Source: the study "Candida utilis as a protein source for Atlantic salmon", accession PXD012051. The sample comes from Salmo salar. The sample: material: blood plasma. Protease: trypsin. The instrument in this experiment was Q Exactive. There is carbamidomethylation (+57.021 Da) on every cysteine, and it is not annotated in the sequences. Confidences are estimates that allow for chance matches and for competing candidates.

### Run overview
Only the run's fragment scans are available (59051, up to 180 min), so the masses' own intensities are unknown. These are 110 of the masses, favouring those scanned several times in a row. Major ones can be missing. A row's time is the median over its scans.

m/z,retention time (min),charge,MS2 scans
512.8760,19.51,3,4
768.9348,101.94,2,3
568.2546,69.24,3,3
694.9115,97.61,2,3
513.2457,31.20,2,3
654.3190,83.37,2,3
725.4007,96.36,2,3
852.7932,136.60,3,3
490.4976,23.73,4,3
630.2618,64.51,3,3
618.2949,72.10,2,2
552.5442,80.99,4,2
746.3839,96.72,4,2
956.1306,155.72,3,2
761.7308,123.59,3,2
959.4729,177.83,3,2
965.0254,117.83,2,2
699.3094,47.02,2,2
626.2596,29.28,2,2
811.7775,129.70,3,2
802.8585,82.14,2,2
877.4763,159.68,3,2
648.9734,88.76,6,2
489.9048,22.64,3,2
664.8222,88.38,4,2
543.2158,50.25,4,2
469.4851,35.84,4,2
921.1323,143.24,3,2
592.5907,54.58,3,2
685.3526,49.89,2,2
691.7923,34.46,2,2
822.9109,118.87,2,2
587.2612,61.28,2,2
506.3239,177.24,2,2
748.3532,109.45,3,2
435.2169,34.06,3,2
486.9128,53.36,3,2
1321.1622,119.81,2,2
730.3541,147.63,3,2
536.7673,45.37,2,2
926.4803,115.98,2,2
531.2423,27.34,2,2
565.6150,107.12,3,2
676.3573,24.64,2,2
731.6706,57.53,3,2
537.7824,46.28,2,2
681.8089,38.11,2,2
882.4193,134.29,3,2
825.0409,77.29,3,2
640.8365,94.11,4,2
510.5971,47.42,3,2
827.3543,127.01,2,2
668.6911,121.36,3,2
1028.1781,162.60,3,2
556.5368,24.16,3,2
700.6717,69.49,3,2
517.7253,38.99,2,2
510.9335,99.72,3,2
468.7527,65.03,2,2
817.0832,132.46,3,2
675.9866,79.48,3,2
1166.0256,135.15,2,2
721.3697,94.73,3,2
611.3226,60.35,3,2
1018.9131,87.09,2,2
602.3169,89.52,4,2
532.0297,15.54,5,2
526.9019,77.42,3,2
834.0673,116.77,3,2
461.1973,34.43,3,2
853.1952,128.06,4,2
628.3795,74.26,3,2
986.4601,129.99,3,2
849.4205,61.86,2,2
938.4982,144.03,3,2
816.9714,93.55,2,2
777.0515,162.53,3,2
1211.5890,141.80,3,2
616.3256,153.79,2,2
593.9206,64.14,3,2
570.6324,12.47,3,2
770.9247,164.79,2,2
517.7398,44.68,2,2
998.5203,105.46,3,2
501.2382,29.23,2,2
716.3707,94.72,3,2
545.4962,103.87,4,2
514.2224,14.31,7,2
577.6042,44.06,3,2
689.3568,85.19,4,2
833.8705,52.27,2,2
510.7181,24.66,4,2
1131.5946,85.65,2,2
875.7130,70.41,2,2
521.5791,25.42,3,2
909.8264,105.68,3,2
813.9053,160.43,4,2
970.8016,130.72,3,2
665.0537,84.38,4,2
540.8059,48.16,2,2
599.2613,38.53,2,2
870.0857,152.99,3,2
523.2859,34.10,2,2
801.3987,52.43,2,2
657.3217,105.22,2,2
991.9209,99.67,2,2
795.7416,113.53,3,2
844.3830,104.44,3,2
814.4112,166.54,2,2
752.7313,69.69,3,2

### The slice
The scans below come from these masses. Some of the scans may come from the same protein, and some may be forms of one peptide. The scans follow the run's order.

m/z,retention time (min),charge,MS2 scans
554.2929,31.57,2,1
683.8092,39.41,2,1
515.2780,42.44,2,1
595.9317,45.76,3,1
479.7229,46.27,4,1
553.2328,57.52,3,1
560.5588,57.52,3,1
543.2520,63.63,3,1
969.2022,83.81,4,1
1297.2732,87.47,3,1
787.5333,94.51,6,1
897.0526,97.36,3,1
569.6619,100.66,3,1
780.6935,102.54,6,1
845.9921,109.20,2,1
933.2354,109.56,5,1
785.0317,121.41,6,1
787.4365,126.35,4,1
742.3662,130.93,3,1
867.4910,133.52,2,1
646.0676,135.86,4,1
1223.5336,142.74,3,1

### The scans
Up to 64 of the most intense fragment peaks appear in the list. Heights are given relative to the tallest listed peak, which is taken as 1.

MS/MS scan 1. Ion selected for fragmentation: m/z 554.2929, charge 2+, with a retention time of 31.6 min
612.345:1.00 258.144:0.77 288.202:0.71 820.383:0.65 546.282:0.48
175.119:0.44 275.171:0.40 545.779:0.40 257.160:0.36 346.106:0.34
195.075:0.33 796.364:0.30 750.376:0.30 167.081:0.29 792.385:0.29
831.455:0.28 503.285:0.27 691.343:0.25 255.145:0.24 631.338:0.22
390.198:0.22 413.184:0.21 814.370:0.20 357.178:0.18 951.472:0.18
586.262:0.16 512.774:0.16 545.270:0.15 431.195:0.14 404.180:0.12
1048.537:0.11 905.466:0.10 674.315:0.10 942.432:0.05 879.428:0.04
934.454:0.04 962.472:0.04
Fragment matches:
| m/z | ion |
|---|---|
| 175.119 | y(1) |
| 288.202 | y(2) |
| 545.270 | b(4)-NH3 |
| 545.779 | prec-NH3 2+ |
| 546.282 | y(4) |
| 674.315 | b(5)-NH3 |
| 691.343 | b(5) |
| 792.385 | a(6) |
| 820.383 | b(6) |
| 934.454 | y(7)-NH3 |
| 951.472 | y(7) |
Call: RLYEEEIR
Match probability: 0.85

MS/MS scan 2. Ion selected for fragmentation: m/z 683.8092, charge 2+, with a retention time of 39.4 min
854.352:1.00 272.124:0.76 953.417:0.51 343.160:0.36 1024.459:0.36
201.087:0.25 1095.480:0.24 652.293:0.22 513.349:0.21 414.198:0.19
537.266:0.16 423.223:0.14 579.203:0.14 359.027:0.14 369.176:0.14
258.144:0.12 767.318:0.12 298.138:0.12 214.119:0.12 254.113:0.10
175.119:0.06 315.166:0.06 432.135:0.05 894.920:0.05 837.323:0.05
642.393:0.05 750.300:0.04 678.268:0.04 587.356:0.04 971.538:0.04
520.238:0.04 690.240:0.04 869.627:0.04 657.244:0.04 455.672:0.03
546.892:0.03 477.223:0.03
Fragment matches:
| m/z | ion |
|---|---|
| 201.087 | internal AE |
| 254.113 | b(3)-H2O |
| 258.144 | y(2)-H2O |
| 272.124 | b(3) |
| 315.166 | a(4) |
| 343.160 | b(4) |
| 414.198 | b(5) |
| 423.223 | y(3) |
| 432.135 | internal SDDN |
| 520.238 | y(4)-NH3 |
| 537.266 | y(4) |
| 652.293 | y(5) |
| 750.300 | y(6)-NH3 |
| 767.318 | y(6) |
| 837.323 | y(7)-NH3 |
| 854.352 | y(7) |
| 953.417 | y(8) |
| 1024.459 | y(9) |
Call: AAEAAVSDDNFEK
Match probability: 0.99
Protein: Albumin 2 (alb2, Q03156)

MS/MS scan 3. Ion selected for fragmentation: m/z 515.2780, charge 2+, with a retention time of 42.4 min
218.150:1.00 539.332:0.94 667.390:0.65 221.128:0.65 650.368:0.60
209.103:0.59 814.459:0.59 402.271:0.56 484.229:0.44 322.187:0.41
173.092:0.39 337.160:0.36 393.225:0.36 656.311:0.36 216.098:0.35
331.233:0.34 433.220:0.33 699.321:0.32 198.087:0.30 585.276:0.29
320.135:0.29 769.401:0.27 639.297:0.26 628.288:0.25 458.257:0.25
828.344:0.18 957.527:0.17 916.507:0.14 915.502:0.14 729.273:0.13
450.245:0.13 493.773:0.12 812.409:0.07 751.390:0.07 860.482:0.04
Fragment matches:
| m/z | ion |
|---|---|
| 198.087 | b(2)-H2O |
| 209.103 | internal HA |
| 216.098 | b(2) |
| 218.150 | y(2) |
| 322.187 | internal HAI |
| 331.233 | y(3) |
| 337.160 | internal QHA |
| 393.225 | internal HAIA |
| 402.271 | y(4) |
| 433.220 | b(8)-H2O 2+ |
| 450.245 | internal QHAI |
| 458.257 | y(8) 2+ |
| 484.229 | internal FQHA |
| 539.332 | y(5) |
| 628.288 | b(5) |
| 650.368 | y(6)-NH3 |
| 667.390 | y(6) |
| 699.321 | b(6) |
| 812.409 | b(7) |
| 814.459 | y(7) |
| 915.502 | y(8) |
| 916.507 | y(8) isotope |
Call: (carb)-ATFQHAIAK
Match probability: 0.80
Protein: Albumin 2 (alb2, Q03156), if the peptide is right

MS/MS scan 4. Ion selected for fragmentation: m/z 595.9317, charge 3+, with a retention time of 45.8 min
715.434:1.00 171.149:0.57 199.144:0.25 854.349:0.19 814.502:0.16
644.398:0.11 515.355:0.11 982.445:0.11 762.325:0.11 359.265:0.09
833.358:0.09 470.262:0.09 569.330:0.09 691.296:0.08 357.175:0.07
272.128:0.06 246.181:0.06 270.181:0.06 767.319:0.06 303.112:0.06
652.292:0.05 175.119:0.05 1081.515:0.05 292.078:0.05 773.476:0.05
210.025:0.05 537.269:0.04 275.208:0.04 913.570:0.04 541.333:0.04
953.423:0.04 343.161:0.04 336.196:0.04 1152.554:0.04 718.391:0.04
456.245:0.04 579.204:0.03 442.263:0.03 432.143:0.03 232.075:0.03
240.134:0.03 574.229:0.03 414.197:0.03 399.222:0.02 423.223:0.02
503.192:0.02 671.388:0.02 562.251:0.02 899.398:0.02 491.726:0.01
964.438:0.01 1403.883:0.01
Against scan 2, this peptide measures about 419.17 Da heavier. Recurring here: that scan's y(3), y(4), y(5), y(6), y(7) and y(8). Moved by the same mass: scan 2's b(3) to 691.296 (b(6) here), b(4) to 762.325 (b(7) here), b(5) to 833.358 (b(8) here).
Fragment matches:
| m/z | ion |
|---|---|
| 423.223 | y(3) |
| 537.269 | y(4) |
| 562.251 | b(5) |
| 652.292 | y(5) |
| 691.296 | b(6) |
| 762.325 | b(7) |
| 767.319 | y(6) |
| 833.358 | b(8) |
| 854.349 | y(7) |
| 953.423 | y(8) |
Call: KMCAAEAAVSDDNFEK
Match probability: 0.99
Protein: Albumin 2 (alb2, Q03156)

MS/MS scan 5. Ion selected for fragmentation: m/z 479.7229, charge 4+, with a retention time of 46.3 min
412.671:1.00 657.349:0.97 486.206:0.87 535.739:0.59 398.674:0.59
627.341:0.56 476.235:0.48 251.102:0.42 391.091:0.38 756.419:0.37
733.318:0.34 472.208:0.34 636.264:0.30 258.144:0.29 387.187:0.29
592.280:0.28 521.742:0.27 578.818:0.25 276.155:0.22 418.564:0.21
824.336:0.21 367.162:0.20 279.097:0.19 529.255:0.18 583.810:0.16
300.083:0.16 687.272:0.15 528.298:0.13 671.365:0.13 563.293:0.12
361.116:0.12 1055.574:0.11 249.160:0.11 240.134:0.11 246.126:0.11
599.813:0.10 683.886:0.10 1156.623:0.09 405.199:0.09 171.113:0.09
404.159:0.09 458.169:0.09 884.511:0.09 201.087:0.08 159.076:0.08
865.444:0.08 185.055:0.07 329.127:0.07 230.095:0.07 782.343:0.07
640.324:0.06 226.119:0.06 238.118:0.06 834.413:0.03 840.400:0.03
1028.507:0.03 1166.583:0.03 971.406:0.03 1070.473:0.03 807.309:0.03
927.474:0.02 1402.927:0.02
Fragment matches:
| m/z | ion |
|---|---|
| 201.087 | internal AE |
| 258.144 | y(2)-H2O |
| 276.155 | y(2) |
| 329.127 | internal PCA |
| 361.116 | internal CAE |
| 367.162 | y(6) 2+ |
| 387.187 | y(3)-H2O |
| 404.159 | b(3) |
| 405.199 | y(3) |
| 412.671 | b(7) 2+ |
| 458.169 | internal PCAE |
| 476.235 | y(4) |
| 486.206 | b(8) 2+ |
| 535.739 | b(9) 2+ |
| 592.280 | b(10) 2+ |
| 636.264 | y(5) |
| 687.272 | b(6) |
| 733.318 | y(6) |
| 807.309 | b(7)-NH3 |
| 824.336 | b(7) |
| 971.406 | b(8) |
| 1070.473 | b(9) |
Call: CKDEPGHFVLPCAEEK
Match probability: 0.99
Protein: Albumin 2 (alb2, Q03156)

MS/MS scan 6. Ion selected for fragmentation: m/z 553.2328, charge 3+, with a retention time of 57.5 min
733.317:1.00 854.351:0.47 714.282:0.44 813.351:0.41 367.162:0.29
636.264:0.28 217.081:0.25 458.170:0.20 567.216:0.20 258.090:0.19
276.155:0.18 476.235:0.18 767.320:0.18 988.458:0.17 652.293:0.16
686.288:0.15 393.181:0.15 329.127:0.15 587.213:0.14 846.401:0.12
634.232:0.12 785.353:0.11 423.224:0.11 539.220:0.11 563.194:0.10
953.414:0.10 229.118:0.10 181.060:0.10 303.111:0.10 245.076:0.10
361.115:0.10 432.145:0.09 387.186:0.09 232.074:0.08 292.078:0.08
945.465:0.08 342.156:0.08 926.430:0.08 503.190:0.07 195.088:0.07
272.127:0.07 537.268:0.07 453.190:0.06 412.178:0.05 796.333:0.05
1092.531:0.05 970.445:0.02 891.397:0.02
Against scan 4, this peptide measures about 128.10 Da lighter. Recurring here: scan 4's y(3), y(4), y(5), y(6), y(7) and y(8). Shifted by that mass: that scan's b(6) to 563.194 (b(5) here), b(7) to 634.232 (b(6) here).
Fragment matches:
| m/z | ion |
|---|---|
| 276.155 | y(2) |
| 292.078 | b(2) |
| 303.111 | internal CAA |
| 423.224 | y(3) |
| 537.268 | y(4) |
| 563.194 | b(5) |
| 634.232 | b(6) |
| 652.293 | y(5) |
| 767.320 | y(6) |
| 854.351 | y(7) |
| 953.414 | y(8) |
Call: MCAAEAAVSDDNFEK
Match probability: 0.99
Protein: Albumin 2 (alb2, Q03156)
Probable co-eluting peptide: DEQGHFVLPCAEEK, 3+, precursor 553.59. Ions: b(2) 245.076, y(4) 476.235, b(5) 567.216, y(5) 636.264, b(6) 714.282, y(6) 733.317, b(7) 813.351, y(7) 846.401, b(8) 926.430, y(8) 945.465, y(9) 1092.531

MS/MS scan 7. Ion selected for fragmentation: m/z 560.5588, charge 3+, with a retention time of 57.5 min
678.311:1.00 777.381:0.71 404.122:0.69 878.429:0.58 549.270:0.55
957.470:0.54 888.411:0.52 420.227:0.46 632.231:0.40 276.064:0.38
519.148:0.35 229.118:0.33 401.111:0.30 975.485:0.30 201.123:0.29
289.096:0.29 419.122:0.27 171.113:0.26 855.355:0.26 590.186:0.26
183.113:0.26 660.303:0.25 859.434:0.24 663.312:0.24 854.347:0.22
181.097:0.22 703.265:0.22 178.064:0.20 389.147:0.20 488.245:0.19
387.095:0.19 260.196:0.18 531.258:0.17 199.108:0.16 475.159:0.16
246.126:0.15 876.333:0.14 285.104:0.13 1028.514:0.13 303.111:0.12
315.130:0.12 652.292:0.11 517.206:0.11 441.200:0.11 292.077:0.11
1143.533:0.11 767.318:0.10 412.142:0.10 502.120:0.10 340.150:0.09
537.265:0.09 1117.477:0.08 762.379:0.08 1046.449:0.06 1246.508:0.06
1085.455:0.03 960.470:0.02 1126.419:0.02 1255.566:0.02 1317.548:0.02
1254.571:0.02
Fragment matches:
| m/z | ion |
|---|---|
| 292.077 | b(2) |
| 537.265 | y(4) |
| 652.292 | y(5) |
| 876.333 | y(7) |
| 1046.449 | y(9) |
| 1117.477 | y(10) |
| 1246.508 | y(11) |
| 1317.548 | y(12) |
Call: MCAAEAAVSDDNFEK and a sodium ion in place of a proton (+21.982 Da), position not fixed by the fragments
Match probability: 0.40
Protein: Albumin 2 (alb2, Q03156), if the peptide is right

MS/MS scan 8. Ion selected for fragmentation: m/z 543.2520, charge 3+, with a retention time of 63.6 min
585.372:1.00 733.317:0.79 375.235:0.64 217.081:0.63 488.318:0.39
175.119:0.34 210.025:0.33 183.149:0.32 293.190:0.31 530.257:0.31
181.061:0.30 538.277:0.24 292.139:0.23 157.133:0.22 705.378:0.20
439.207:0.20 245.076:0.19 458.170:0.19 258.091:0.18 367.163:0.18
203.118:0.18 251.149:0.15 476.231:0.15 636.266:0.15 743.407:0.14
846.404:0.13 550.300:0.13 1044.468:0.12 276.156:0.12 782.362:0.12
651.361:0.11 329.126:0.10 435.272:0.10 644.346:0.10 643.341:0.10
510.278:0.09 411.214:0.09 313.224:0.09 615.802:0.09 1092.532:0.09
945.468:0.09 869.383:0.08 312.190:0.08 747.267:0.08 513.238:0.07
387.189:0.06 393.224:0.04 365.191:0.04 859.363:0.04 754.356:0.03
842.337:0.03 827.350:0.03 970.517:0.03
Relative to scan 5, this peptide measures about 288.13 Da lighter. The peaks in common include that scan's y(2), y(4), y(5), y(6) and y(6) 2+.
Fragment matches:
| m/z | ion |
|---|---|
| 217.081 | a(2) |
| 245.076 | b(2) |
| 276.156 | y(2) |
| 292.139 | internal PGH |
| 329.126 | internal PCA |
| 367.163 | y(6) 2+ |
| 387.189 | y(3)-H2O |
| 439.207 | b(8)-H2O 2+ |
| 458.170 | internal PCAE |
| 476.231 | y(4) |
| 538.277 | internal PGHFV |
| 636.266 | y(5) |
| 651.361 | internal PGHFVL |
| 733.317 | y(6) |
| 846.404 | y(7) |
| 945.468 | y(8) |
| 1092.532 | y(9) |
Call: DEPGHFVLPCAEEK
Match probability: 0.99
Protein: Albumin 2 (alb2, Q03156)

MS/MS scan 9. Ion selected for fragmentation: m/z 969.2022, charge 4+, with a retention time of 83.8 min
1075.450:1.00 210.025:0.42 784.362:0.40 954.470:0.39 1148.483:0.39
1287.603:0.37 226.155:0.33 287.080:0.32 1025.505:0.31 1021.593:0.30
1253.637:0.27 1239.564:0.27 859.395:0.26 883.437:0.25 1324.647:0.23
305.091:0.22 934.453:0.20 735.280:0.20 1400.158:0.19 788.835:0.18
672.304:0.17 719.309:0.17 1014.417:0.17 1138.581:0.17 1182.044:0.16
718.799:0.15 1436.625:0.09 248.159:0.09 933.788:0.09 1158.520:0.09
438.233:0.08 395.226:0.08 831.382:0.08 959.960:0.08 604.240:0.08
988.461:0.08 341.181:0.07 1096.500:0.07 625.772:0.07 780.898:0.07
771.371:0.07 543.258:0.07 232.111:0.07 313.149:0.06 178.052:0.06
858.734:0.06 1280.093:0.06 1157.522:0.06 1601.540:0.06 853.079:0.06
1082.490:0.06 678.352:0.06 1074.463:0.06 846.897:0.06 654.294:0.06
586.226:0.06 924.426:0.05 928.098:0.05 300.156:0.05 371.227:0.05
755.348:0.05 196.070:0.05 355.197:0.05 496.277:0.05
Fragment matches:
| m/z | ion |
|---|---|
| 226.155 | internal KP |
| 248.159 | y(2) |
| 287.080 | b(3)-H2O |
| 300.156 | internal VEA |
| 305.091 | b(3) |
| 341.181 | internal KPD |
| 395.226 | y(3) |
| 438.233 | internal KPDP |
| 496.277 | y(4) |
| 586.226 | b(6)-H2O |
| 604.240 | b(6) |
| 735.280 | b(7) |
| 780.898 | y(14) 2+ |
| 784.362 | y(6) |
| 858.734 | y(23) 3+ |
| 883.437 | y(7) |
| 933.788 | y(25) 3+ |
| 954.470 | y(8) |
| 988.461 | y(17) 2+ |
| 1025.505 | y(9) |
| 1075.450 | b(10) |
| 1096.500 | y(19) 2+ |
| 1138.581 | y(10) |
| 1148.483 | b(21)-H2O 2+ |
| 1157.522 | b(21) 2+ |
| 1253.637 | y(11) |
| 1287.603 | y(23) 2+ |
| 1324.647 | y(12) |
| 1400.158 | y(25) 2+ |
Call: GSCVEAMKPDPKPDGLSEHYDVHADIAAVCQTFTK
Match probability: 0.99
Protein: Albumin 2 (alb2, Q03156)

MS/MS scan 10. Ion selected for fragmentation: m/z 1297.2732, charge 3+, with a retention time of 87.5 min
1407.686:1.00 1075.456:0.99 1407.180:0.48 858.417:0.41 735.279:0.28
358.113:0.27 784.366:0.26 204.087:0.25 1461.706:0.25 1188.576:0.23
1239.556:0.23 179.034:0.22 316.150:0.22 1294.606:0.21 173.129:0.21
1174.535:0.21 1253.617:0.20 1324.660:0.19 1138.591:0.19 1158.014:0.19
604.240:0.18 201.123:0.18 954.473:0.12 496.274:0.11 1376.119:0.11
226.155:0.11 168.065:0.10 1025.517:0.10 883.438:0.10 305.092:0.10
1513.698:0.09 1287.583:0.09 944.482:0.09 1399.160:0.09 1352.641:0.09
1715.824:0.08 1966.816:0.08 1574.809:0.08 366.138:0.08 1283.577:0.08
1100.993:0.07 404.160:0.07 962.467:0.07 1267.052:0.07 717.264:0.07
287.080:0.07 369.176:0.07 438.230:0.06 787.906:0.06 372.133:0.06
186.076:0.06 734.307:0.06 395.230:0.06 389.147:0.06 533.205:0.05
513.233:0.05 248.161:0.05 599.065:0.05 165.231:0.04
Fragment matches:
| m/z | ion |
|---|---|
| 248.161 | y(2) |
| 287.080 | b(3)-H2O |
| 305.092 | b(3) |
| 389.147 | internal CVE |
| 395.230 | y(3) |
| 404.160 | b(4) |
| 496.274 | y(4) |
| 533.205 | b(5) |
| 604.240 | b(6) |
| 717.264 | b(7)-H2O |
| 735.279 | b(7) |
| 784.366 | y(6) |
| 883.438 | y(7) |
| 954.473 | y(8) |
| 1025.517 | y(9) |
| 1075.456 | b(10) |
| 1138.591 | y(10) |
| 1253.617 | y(11) |
| 1283.577 | b(23) 2+ |
| 1287.583 | y(23) 2+ |
| 1324.660 | y(12) |
| 1399.160 | y(25)-H2O 2+ |
| 1461.706 | y(13) |
Call: GSCVEAMKPDP(ox)KPDGLSEHYDVHADIAAVCQTFTK
Match probability: 0.40
Other contenders: GSCVEAMKPDPKPDGLSEH(ox)YDVHADIAAVCQTFTK (prob. 0.30); GSCVEAMKPDPKP(ox)DGLSEHYDVHADIAAVCQTFTK (prob. 0.10); GSCVEAM(ox)KPDPKPDGLSEHYDVHADIAAVCQTFTK (prob. 0.05)
Protein: Albumin 2 (alb2, Q03156)

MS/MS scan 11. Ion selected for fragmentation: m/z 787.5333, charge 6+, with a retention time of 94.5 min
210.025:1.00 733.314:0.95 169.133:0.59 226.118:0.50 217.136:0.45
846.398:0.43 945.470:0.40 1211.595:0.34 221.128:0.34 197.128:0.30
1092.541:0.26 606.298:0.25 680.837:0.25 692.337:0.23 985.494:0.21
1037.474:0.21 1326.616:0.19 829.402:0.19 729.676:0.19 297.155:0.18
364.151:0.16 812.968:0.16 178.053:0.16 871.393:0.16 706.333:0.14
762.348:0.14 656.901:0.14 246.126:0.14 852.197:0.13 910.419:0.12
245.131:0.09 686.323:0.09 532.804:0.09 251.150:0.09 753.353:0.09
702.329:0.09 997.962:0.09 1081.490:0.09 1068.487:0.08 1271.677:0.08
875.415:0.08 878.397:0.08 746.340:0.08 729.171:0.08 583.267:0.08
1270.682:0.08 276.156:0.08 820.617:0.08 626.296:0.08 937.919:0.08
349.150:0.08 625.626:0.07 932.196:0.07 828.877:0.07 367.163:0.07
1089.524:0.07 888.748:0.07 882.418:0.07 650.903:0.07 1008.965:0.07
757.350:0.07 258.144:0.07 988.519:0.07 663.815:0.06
Fragment matches: nothing assigned
Call: unknown

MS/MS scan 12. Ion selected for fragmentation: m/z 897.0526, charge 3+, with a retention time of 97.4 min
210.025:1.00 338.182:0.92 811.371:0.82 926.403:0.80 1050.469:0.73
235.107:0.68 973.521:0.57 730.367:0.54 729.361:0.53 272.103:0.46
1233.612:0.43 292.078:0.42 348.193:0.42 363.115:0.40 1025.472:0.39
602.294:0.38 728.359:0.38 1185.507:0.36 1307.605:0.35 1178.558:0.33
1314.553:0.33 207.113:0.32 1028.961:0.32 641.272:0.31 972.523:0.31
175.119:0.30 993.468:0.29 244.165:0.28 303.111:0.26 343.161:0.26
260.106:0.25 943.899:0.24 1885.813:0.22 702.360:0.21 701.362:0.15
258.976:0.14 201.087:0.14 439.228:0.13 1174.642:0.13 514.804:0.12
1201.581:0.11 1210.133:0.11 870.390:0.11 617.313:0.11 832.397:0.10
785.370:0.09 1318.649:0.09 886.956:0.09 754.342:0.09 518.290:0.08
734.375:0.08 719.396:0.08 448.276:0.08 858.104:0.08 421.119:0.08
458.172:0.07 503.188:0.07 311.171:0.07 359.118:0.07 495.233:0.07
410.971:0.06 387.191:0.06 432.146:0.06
Relative to scan 6, the neutral mass is about 1031.46 Da heavier. The peaks in common include scan 6's b(2). Moved by the same mass: scan 6's y(2) to 1307.605 (y(10) here), y(7) to 1885.813 (y(15) here).
Fragment matches:
| m/z | ion |
|---|---|
| 175.119 | y(1) |
| 292.078 | b(2) |
| 303.111 | internal CAA |
| 343.161 | internal AAEA |
| 363.115 | b(3) |
| 439.228 | y(3) |
| 602.294 | y(4) |
| 701.362 | y(5) |
| 832.397 | y(6) |
| 1050.469 | y(8) |
| 1178.558 | y(9) |
| 1307.605 | y(10) |
| 1885.813 | y(15) |
Call: MCAAEAAVSDDNFEKSMMVYYTR
Match probability: 0.99
Protein: Albumin 2 (alb2, Q03156)

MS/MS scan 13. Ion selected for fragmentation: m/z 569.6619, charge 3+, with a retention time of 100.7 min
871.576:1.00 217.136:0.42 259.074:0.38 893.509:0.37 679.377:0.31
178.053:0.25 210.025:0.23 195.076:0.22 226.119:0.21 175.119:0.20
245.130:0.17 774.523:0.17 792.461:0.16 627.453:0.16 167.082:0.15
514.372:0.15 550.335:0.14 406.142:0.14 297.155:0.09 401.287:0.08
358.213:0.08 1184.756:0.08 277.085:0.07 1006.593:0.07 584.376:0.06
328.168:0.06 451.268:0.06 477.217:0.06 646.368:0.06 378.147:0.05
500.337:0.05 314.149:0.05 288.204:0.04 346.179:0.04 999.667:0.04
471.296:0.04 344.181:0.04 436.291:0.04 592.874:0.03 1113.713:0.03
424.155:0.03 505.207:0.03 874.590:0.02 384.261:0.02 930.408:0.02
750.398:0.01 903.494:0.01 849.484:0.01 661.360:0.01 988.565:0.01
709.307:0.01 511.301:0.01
Fragment matches:
| m/z | ion |
|---|---|
| 175.119 | y(1) |
| 245.130 | internal PF |
| 259.074 | b(2)-H2O |
| 277.085 | b(2) |
| 288.204 | y(2) |
| 358.213 | internal PFL |
| 384.261 | y(3)-NH3 |
| 401.287 | y(3) |
| 406.142 | b(3)-H2O |
| 424.155 | b(3) |
| 436.291 | y(7) 2+ |
| 471.296 | internal PFLL |
| 500.337 | y(8) 2+ |
| 505.207 | b(4)-H2O |
| 514.372 | y(4) |
| 584.376 | internal PFLLL |
| 592.874 | y(10) 2+ |
| 627.453 | y(5) |
| 774.523 | y(6) |
| 871.576 | y(7) |
| 999.667 | y(8) |
| 1113.713 | y(9) |
| 1184.756 | y(10) |
Call: EM(ox)FVANKPFLLLIR
Match probability: 0.99
Protein: Antithrombin-III (antithrombin, Q9PTA8)

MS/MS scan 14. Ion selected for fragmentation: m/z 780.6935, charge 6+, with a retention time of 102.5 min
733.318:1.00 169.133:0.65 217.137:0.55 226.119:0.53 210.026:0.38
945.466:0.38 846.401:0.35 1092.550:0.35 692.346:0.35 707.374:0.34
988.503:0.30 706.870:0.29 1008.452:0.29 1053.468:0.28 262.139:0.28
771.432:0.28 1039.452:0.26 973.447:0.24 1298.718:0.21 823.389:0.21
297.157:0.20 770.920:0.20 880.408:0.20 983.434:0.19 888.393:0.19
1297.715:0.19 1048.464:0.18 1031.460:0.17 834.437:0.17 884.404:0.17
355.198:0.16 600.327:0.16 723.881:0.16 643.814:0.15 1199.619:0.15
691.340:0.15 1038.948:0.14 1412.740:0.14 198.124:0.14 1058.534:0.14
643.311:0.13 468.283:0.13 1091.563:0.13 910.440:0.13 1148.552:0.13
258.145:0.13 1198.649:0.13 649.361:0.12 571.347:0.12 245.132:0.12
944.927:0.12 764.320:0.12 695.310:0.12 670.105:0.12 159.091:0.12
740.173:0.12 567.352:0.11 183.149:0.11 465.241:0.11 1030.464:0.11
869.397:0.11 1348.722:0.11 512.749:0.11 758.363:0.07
Fragment matches:
| m/z | ion |
|---|---|
| 217.137 | a(2) |
| 245.132 | b(2) |
| 258.145 | y(2)-H2O |
| 297.157 | internal PQA |
| 643.814 | y(11) 2+ |
| 692.346 | y(12) 2+ |
| 733.318 | y(6) |
| 758.363 | b(7)-NH3 |
| 846.401 | y(7) |
| 945.466 | y(8) |
| 1092.550 | y(9) |
Call: IMPQASFDQLHM(ox)VSETVHDVLHACCKDEPGHFVLPCAEEK with an M+1 precursor
Match probability: 0.40
Protein: Albumin 2 (alb2, Q03156), if the peptide is right

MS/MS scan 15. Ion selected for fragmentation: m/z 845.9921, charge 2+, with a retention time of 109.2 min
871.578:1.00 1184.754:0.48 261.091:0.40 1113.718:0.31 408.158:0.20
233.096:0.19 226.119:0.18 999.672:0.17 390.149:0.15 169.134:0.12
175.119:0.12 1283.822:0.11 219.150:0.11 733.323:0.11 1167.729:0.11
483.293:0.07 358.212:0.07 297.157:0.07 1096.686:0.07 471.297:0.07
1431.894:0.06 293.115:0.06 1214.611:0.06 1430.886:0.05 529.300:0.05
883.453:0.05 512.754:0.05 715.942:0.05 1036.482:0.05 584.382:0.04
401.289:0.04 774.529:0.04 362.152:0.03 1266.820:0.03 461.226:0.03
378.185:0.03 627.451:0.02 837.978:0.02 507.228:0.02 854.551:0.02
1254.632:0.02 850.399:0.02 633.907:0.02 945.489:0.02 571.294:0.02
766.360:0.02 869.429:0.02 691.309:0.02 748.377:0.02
Relative to scan 13, the neutral mass is about 15.99 Da lighter. Shared peaks include scan 13's y(1), y(3), y(5), y(6), y(7), y(8), y(9) and y(10). Moved by the same mass: that scan's b(2) to 261.091, b(3) to 408.158.
Fragment matches:
| m/z | ion |
|---|---|
| 175.119 | y(1) |
| 233.096 | a(2) |
| 261.091 | b(2) |
| 358.212 | internal PFL |
| 378.185 | internal MFV |
| 390.149 | b(3)-H2O |
| 401.289 | y(3) |
| 408.158 | b(3) |
| 471.297 | internal PFLL |
| 507.228 | b(4) |
| 584.382 | internal PFLLL |
| 627.451 | y(5) |
| 633.907 | y(11)-NH3 2+ |
| 715.942 | y(12) 2+ |
| 774.529 | y(6) |
| 854.551 | y(7)-NH3 |
| 871.578 | y(7) |
| 999.672 | y(8) |
| 1096.686 | y(9)-NH3 |
| 1113.718 | y(9) |
| 1167.729 | y(10)-NH3 |
| 1184.754 | y(10) |
| 1283.822 | y(11) |
| 1430.886 | y(12) |
| 1431.894 | y(12) isotope |
Call: EMFVANKPFLLLIR
Match probability: 0.99
Protein: Antithrombin-III (antithrombin, Q9PTA8)

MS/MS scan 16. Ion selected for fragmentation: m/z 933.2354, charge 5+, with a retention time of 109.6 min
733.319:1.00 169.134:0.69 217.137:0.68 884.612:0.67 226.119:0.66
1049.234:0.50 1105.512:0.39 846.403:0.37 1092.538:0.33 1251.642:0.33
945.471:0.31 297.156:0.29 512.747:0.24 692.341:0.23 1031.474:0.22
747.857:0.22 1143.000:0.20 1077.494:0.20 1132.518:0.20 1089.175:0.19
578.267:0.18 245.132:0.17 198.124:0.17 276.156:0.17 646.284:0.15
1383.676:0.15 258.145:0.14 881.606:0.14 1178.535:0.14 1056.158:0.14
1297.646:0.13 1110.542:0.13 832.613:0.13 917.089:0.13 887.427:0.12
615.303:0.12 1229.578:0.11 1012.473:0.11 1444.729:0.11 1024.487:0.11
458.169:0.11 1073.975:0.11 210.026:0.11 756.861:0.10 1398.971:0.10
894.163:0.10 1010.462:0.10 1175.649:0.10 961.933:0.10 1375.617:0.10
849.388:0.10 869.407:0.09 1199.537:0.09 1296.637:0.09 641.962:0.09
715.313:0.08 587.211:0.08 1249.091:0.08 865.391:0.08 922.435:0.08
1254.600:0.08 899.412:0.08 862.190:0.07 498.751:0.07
Compared with scan 8, this peptide measures about 3034.41 Da heavier. The peaks in common include scan 8's y(2), y(6), y(7), y(8) and y(9).
Fragment matches:
| m/z | ion |
|---|---|
| 217.137 | a(2) |
| 245.132 | b(2) |
| 258.145 | y(2)-H2O |
| 276.156 | y(2) |
| 297.156 | internal PQA |
| 458.169 | internal PCAE |
| 587.211 | internal PCAEE |
| 615.303 | y(10) 2+ |
| 646.284 | internal PQASFD |
| 692.341 | y(12) 2+ |
| 715.313 | y(6)-H2O |
| 733.319 | y(6) |
| 747.857 | y(13)-H2O 2+ |
| 756.861 | y(13) 2+ |
| 846.403 | y(7) |
| 849.388 | b(15)-NH3 2+ |
| 899.412 | b(16)-H2O 2+ |
| 945.471 | y(8) |
| 1012.473 | b(26) 3+ |
| 1073.975 | y(18) 2+ |
| 1092.538 | y(9) |
| 1383.676 | y(12) |
Call: IMPQASFDQLHMVSETVHDVLHACCKDEPGHFVLPCAEEK
Match probability: 0.90
Protein: Albumin 2 (alb2, Q03156)

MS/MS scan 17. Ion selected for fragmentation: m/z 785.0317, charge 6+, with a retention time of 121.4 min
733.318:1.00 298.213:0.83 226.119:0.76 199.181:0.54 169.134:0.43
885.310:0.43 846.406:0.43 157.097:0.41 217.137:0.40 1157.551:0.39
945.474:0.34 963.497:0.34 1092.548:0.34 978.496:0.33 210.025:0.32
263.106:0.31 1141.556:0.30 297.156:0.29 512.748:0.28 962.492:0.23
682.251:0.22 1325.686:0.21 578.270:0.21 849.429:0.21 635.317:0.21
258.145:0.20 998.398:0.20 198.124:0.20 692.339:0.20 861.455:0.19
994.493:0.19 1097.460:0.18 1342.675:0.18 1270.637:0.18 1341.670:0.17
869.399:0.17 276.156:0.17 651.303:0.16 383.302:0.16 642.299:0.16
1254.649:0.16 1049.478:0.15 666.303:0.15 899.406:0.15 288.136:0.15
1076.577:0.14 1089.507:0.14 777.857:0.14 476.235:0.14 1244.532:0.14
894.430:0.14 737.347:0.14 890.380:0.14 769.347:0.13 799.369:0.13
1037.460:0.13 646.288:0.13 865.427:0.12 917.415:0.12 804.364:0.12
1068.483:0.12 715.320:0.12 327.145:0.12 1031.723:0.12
Fragment matches:
| m/z | ion |
|---|---|
| 157.097 | b(1) |
| 258.145 | y(2)-H2O |
| 276.156 | y(2) |
| 288.136 | b(2) |
| 297.156 | internal PQA |
| 476.235 | y(4) |
| 646.288 | internal PQASFD |
| 692.339 | y(12) 2+ |
| 733.318 | y(6) |
| 737.347 | b(19) 3+ |
| 846.406 | y(7) |
| 945.474 | y(8) |
| 1092.548 | y(9) |
Call: (carb)-IMPQASFDQLHMVSETVHDVLHACCKDEPGHFVLPCAEEK
Match probability: 0.35
Protein: Albumin 2 (alb2, Q03156), if the peptide is right

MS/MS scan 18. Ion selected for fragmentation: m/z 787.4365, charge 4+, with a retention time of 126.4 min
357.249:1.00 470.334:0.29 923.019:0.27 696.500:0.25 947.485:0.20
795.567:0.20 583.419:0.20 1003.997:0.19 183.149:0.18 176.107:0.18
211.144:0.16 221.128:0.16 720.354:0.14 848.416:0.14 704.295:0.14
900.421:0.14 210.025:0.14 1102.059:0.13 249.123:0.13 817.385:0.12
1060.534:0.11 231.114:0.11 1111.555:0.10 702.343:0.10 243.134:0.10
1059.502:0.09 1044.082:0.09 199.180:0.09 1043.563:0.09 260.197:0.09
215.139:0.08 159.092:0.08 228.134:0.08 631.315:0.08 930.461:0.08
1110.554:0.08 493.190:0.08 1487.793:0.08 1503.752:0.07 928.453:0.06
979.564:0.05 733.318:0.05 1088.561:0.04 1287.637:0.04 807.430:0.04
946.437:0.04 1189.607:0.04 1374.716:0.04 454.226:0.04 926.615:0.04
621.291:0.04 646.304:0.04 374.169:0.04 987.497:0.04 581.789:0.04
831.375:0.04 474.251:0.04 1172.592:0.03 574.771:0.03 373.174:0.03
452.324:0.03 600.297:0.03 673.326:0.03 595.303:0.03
Fragment matches:
| m/z | ion |
|---|---|
| 183.149 | internal LP-CO |
| 211.144 | internal LP |
| 215.139 | internal IT |
| 221.128 | a(2) |
| 228.134 | internal VQ |
| 231.114 | b(2)-H2O |
| 243.134 | internal LE |
| 249.123 | b(2) |
| 260.197 | y(2) |
| 357.249 | y(3) |
| 373.174 | internal EDK |
| 452.324 | y(4)-H2O |
| 470.334 | y(4) |
| 474.251 | b(8) 2+ |
| 493.190 | b(4) |
| 583.419 | y(5) |
| 595.303 | b(10) 2+ |
| 621.291 | b(5) |
| 631.315 | b(16) 3+ |
| 696.500 | y(6) |
| 702.343 | b(6)-H2O |
| 720.354 | b(6) |
| 795.567 | y(7) |
| 831.375 | b(7)-NH3 |
| 848.416 | b(7) |
| 923.019 | y(16) 2+ |
| 926.615 | y(8) |
| 930.461 | b(8)-NH3 |
| 947.485 | b(8) |
| 979.564 | y(17) 2+ |
| 1003.997 | b(17) 2+ |
| 1044.082 | y(18) 2+ |
| 1060.534 | b(18) 2+ |
| 1102.059 | b(19)-H2O 2+ |
| 1172.592 | b(10)-NH3 |
| 1189.607 | b(10) |
Call: FTEDKVQVLELPYR(cit)GDDITMVLILPLK
Match probability: 0.35
Protein: Antithrombin-III (antithrombin, Q9PTA8), if the peptide is right

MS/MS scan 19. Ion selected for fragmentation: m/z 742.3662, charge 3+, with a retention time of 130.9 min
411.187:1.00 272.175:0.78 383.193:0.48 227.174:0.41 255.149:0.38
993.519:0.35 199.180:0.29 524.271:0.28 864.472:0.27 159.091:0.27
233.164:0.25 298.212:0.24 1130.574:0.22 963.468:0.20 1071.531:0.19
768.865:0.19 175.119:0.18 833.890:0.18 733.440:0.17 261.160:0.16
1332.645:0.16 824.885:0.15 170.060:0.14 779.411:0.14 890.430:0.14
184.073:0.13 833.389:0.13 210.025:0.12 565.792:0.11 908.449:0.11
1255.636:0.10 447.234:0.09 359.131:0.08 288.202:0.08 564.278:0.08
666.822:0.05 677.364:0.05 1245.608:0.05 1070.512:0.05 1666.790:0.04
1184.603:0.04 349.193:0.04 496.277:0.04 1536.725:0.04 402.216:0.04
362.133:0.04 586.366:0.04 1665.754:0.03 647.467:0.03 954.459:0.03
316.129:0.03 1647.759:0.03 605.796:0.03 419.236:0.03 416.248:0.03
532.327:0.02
Fragment matches:
| m/z | ion |
|---|---|
| 159.091 | immonium W |
| 175.119 | y(1) |
| 233.164 | internal IF-CO |
| 261.160 | internal IF |
| 272.175 | a(2) |
| 288.202 | y(2) |
| 447.234 | b(3) |
| 565.792 | y(9) 2+ |
| 586.366 | y(5) |
| 666.822 | y(11) 2+ |
| 733.440 | y(6) |
| 768.865 | y(13) 2+ |
| 824.885 | y(14)-NH3 2+ |
| 833.389 | y(14) 2+ |
| 833.890 | y(14) 2+ isotope |
| 864.472 | y(7) |
| 954.459 | y(16)-H2O 2+ |
| 963.468 | y(16) 2+ |
| 993.519 | y(8) |
| 1130.574 | y(9) |
| 1245.608 | y(10) |
| 1332.645 | y(11) |
| 1536.725 | y(13) |
| 1647.759 | y(14)-H2O |
| 1665.754 | y(14) |
Call: WIFIEGFSDHEMFNAILR
Match probability: 0.99
Protein: Saxitoxin and tetrodotoxin-binding protein 2 (LOC106604696, A0A1S3RTD1)
Probable co-eluting peptide: LLALYETISQAMK, 2+, precursor 740.90. Ions: b(2) 227.174, b(3) 298.212, y(3) 349.193, y(5) 564.278, y(6) 677.364, y(9) 1070.512

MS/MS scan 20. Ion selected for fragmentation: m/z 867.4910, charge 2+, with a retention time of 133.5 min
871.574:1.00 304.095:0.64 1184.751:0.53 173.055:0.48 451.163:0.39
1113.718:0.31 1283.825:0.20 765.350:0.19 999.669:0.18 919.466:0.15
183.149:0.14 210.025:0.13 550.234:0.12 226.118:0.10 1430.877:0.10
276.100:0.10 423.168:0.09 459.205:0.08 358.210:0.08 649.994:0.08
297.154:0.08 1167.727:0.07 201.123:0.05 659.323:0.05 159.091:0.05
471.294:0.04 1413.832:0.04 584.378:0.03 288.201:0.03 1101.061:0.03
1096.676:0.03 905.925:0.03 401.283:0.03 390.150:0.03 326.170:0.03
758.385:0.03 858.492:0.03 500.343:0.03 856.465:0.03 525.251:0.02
Relative to scan 15, the neutral mass is about 43.00 Da heavier. The peaks in common include scan 15's y(3), y(7), y(8), y(9), y(10), y(11) and y(12). Shifted by that mass: that scan's b(2) to 304.095, b(3) to 451.163, b(4) to 550.234.
Fragment matches:
| m/z | ion |
|---|---|
| 173.055 | b(1) |
| 276.100 | a(2) |
| 288.201 | y(2) |
| 304.095 | b(2) |
| 358.210 | internal PFL |
| 401.283 | y(3) |
| 423.168 | a(3) |
| 451.163 | b(3) |
| 471.294 | internal PFLL |
| 500.343 | y(8) 2+ |
| 550.234 | b(4) |
| 584.378 | internal PFLLL |
| 858.492 | prec-H2O 2+ |
| 871.574 | y(7) |
| 999.669 | y(8) |
| 1096.676 | y(9)-NH3 |
| 1113.718 | y(9) |
| 1167.727 | y(10)-NH3 |
| 1184.751 | y(10) |
| 1283.825 | y(11) |
| 1430.877 | y(12) |
Call: (carb)-EMFVANKPFLLLIR
Match probability: 0.90
Protein: Antithrombin-III (antithrombin, Q9PTA8)

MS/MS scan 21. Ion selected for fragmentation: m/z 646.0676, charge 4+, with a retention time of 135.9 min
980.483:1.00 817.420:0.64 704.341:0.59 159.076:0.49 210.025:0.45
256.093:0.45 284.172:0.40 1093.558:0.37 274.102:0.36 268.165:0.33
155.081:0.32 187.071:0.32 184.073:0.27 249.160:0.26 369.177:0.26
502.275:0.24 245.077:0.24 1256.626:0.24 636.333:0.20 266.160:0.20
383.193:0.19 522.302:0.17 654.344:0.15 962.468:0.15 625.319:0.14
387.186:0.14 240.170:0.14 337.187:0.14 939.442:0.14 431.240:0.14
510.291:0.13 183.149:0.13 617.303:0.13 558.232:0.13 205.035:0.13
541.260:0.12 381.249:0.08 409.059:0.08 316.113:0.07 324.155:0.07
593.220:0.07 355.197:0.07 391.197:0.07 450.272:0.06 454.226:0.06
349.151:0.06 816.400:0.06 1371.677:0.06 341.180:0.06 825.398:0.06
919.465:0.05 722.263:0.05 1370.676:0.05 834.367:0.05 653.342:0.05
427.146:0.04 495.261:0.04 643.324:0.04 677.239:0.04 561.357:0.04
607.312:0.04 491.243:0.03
Fragment matches:
| m/z | ion |
|---|---|
| 155.081 | internal PG |
| 159.076 | a(2) |
| 187.071 | b(2) |
| 245.077 | internal ED |
| 256.093 | b(3)-H2O |
| 266.160 | y(2)-H2O |
| 268.165 | internal LPG |
| 274.102 | b(3) |
| 284.172 | y(2) |
| 316.113 | internal DEA |
| 349.151 | internal ANY |
| 355.197 | internal SLPG |
| 369.177 | b(4)-H2O |
| 381.249 | internal LPGI |
| 387.186 | b(4) |
| 391.197 | internal NYL |
| 431.240 | y(3) |
| 502.275 | y(4) |
| 510.291 | internal PGILE |
| 541.260 | b(6) |
| 617.303 | y(5) |
| 625.319 | internal PGILED |
| 636.333 | b(7)-H2O |
| 654.344 | b(7) |
| 704.341 | y(6) |
| 817.420 | y(7) |
| 962.468 | y(8)-H2O |
| 980.483 | y(8) |
| 1093.558 | y(9) |
| 1256.626 | y(10) |
| 1370.676 | y(11) |
| 1371.677 | y(11) isotope |
Call: DASLPGILEDEANYLYISDAFHK
Match probability: 0.99
Protein: Antithrombin-III (antithrombin, Q9PTA8)

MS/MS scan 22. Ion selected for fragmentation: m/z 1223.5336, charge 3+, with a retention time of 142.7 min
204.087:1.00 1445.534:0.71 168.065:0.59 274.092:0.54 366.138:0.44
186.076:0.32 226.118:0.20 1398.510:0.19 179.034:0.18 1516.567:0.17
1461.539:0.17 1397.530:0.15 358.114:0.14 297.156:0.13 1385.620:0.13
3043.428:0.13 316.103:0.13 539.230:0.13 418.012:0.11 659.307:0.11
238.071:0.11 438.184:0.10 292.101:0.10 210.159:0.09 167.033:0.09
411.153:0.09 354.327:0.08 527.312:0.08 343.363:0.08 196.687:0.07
Fragment matches:
| m/z | ion |
|---|---|
| 438.184 | y(3) |
| 539.230 | y(4) |
| 1445.534 | y(12) |
| 1516.567 | y(13) |
Call: MPQASFQEM(ox)AGMVDKIVATVAPCCSGDMVTCMK with an M+2 precursor
Match probability: 0.20
Other contenders: MPQASFQEMAGM(ox)VDKIVATVAPCCSGDMVTCMK with an M+2 precursor (prob. 0.15); M(ox)PQASFQEMAGMVDKIVATVAPCCSGDMVTCMK with an M+2 precursor (prob. 0.15)
Protein: Albumin 2 (alb2, Q03156), if the peptide is right

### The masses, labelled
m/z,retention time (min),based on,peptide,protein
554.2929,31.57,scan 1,RLYEEEIR,-
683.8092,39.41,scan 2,AAEAAVSDDNFEK,alb2
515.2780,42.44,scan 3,(carb)-ATFQHAIAK (uncertain),"alb2, if the peptide is right"
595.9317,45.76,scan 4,KMCAAEAAVSDDNFEK,alb2
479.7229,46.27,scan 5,CKDEPGHFVLPCAEEK,alb2
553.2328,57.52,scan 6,MCAAEAAVSDDNFEK,alb2
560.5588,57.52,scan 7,"MCAAEAAVSDDNFEK and a sodium ion in place of a proton (+21.982 Da), position not fixed by the fragments (only a guess)","alb2, if the peptide is right"
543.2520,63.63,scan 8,DEPGHFVLPCAEEK,alb2
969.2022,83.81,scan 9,GSCVEAMKPDPKPDGLSEHYDVHADIAAVCQTFTK,alb2
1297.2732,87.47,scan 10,GSCVEAMKPDP(ox)KPDGLSEHYDVHADIAAVCQTFTK (site uncertain),alb2
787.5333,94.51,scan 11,unassigned,-
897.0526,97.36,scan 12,MCAAEAAVSDDNFEKSMMVYYTR,alb2
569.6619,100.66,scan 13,EM(ox)FVANKPFLLLIR,antithrombin
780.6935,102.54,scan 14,IMPQASFDQLHM(ox)VSETVHDVLHACCKDEPGHFVLPCAEEK with an M+1 precursor (only a guess),"alb2, if the peptide is right"
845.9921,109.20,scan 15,EMFVANKPFLLLIR,antithrombin
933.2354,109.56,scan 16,IMPQASFDQLHMVSETVHDVLHACCKDEPGHFVLPCAEEK,alb2
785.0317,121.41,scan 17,(carb)-IMPQASFDQLHMVSETVHDVLHACCKDEPGHFVLPCAEEK (only a guess),"alb2, if the peptide is right"
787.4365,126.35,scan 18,FTEDKVQVLELPYR(cit)GDDITMVLILPLK (only a guess),"antithrombin, if the peptide is right"
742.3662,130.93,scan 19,WIFIEGFSDHEMFNAILR,Saxitoxin and tetrodotoxin-binding protein 2 (A0A1S3RTD1)
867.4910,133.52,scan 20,(carb)-EMFVANKPFLLLIR,antithrombin
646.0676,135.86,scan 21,DASLPGILEDEANYLYISDAFHK,antithrombin
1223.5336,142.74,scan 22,MPQASFQEM(ox)AGMVDKIVATVAPCCSGDMVTCMK with an M+2 precursor (only a guess),"alb2, if the peptide is right"

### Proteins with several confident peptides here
- Scans 2, 4, 5, 6, 8, 9, 10, 12 and 16: 8 peptides of Albumin 2 (alb2, Q03156). These scans cover residues 307-341 and 412-475 of its 608 residues. Scans 3, 7, 14, 17 and 22 may belong here too.
- Scans 13, 15, 20 and 21: 2 peptides of Antithrombin-III (antithrombin, Q9PTA8). These scans cover residues 368-390 and 420-433 of its 452 residues. Scan 18 may belong here too.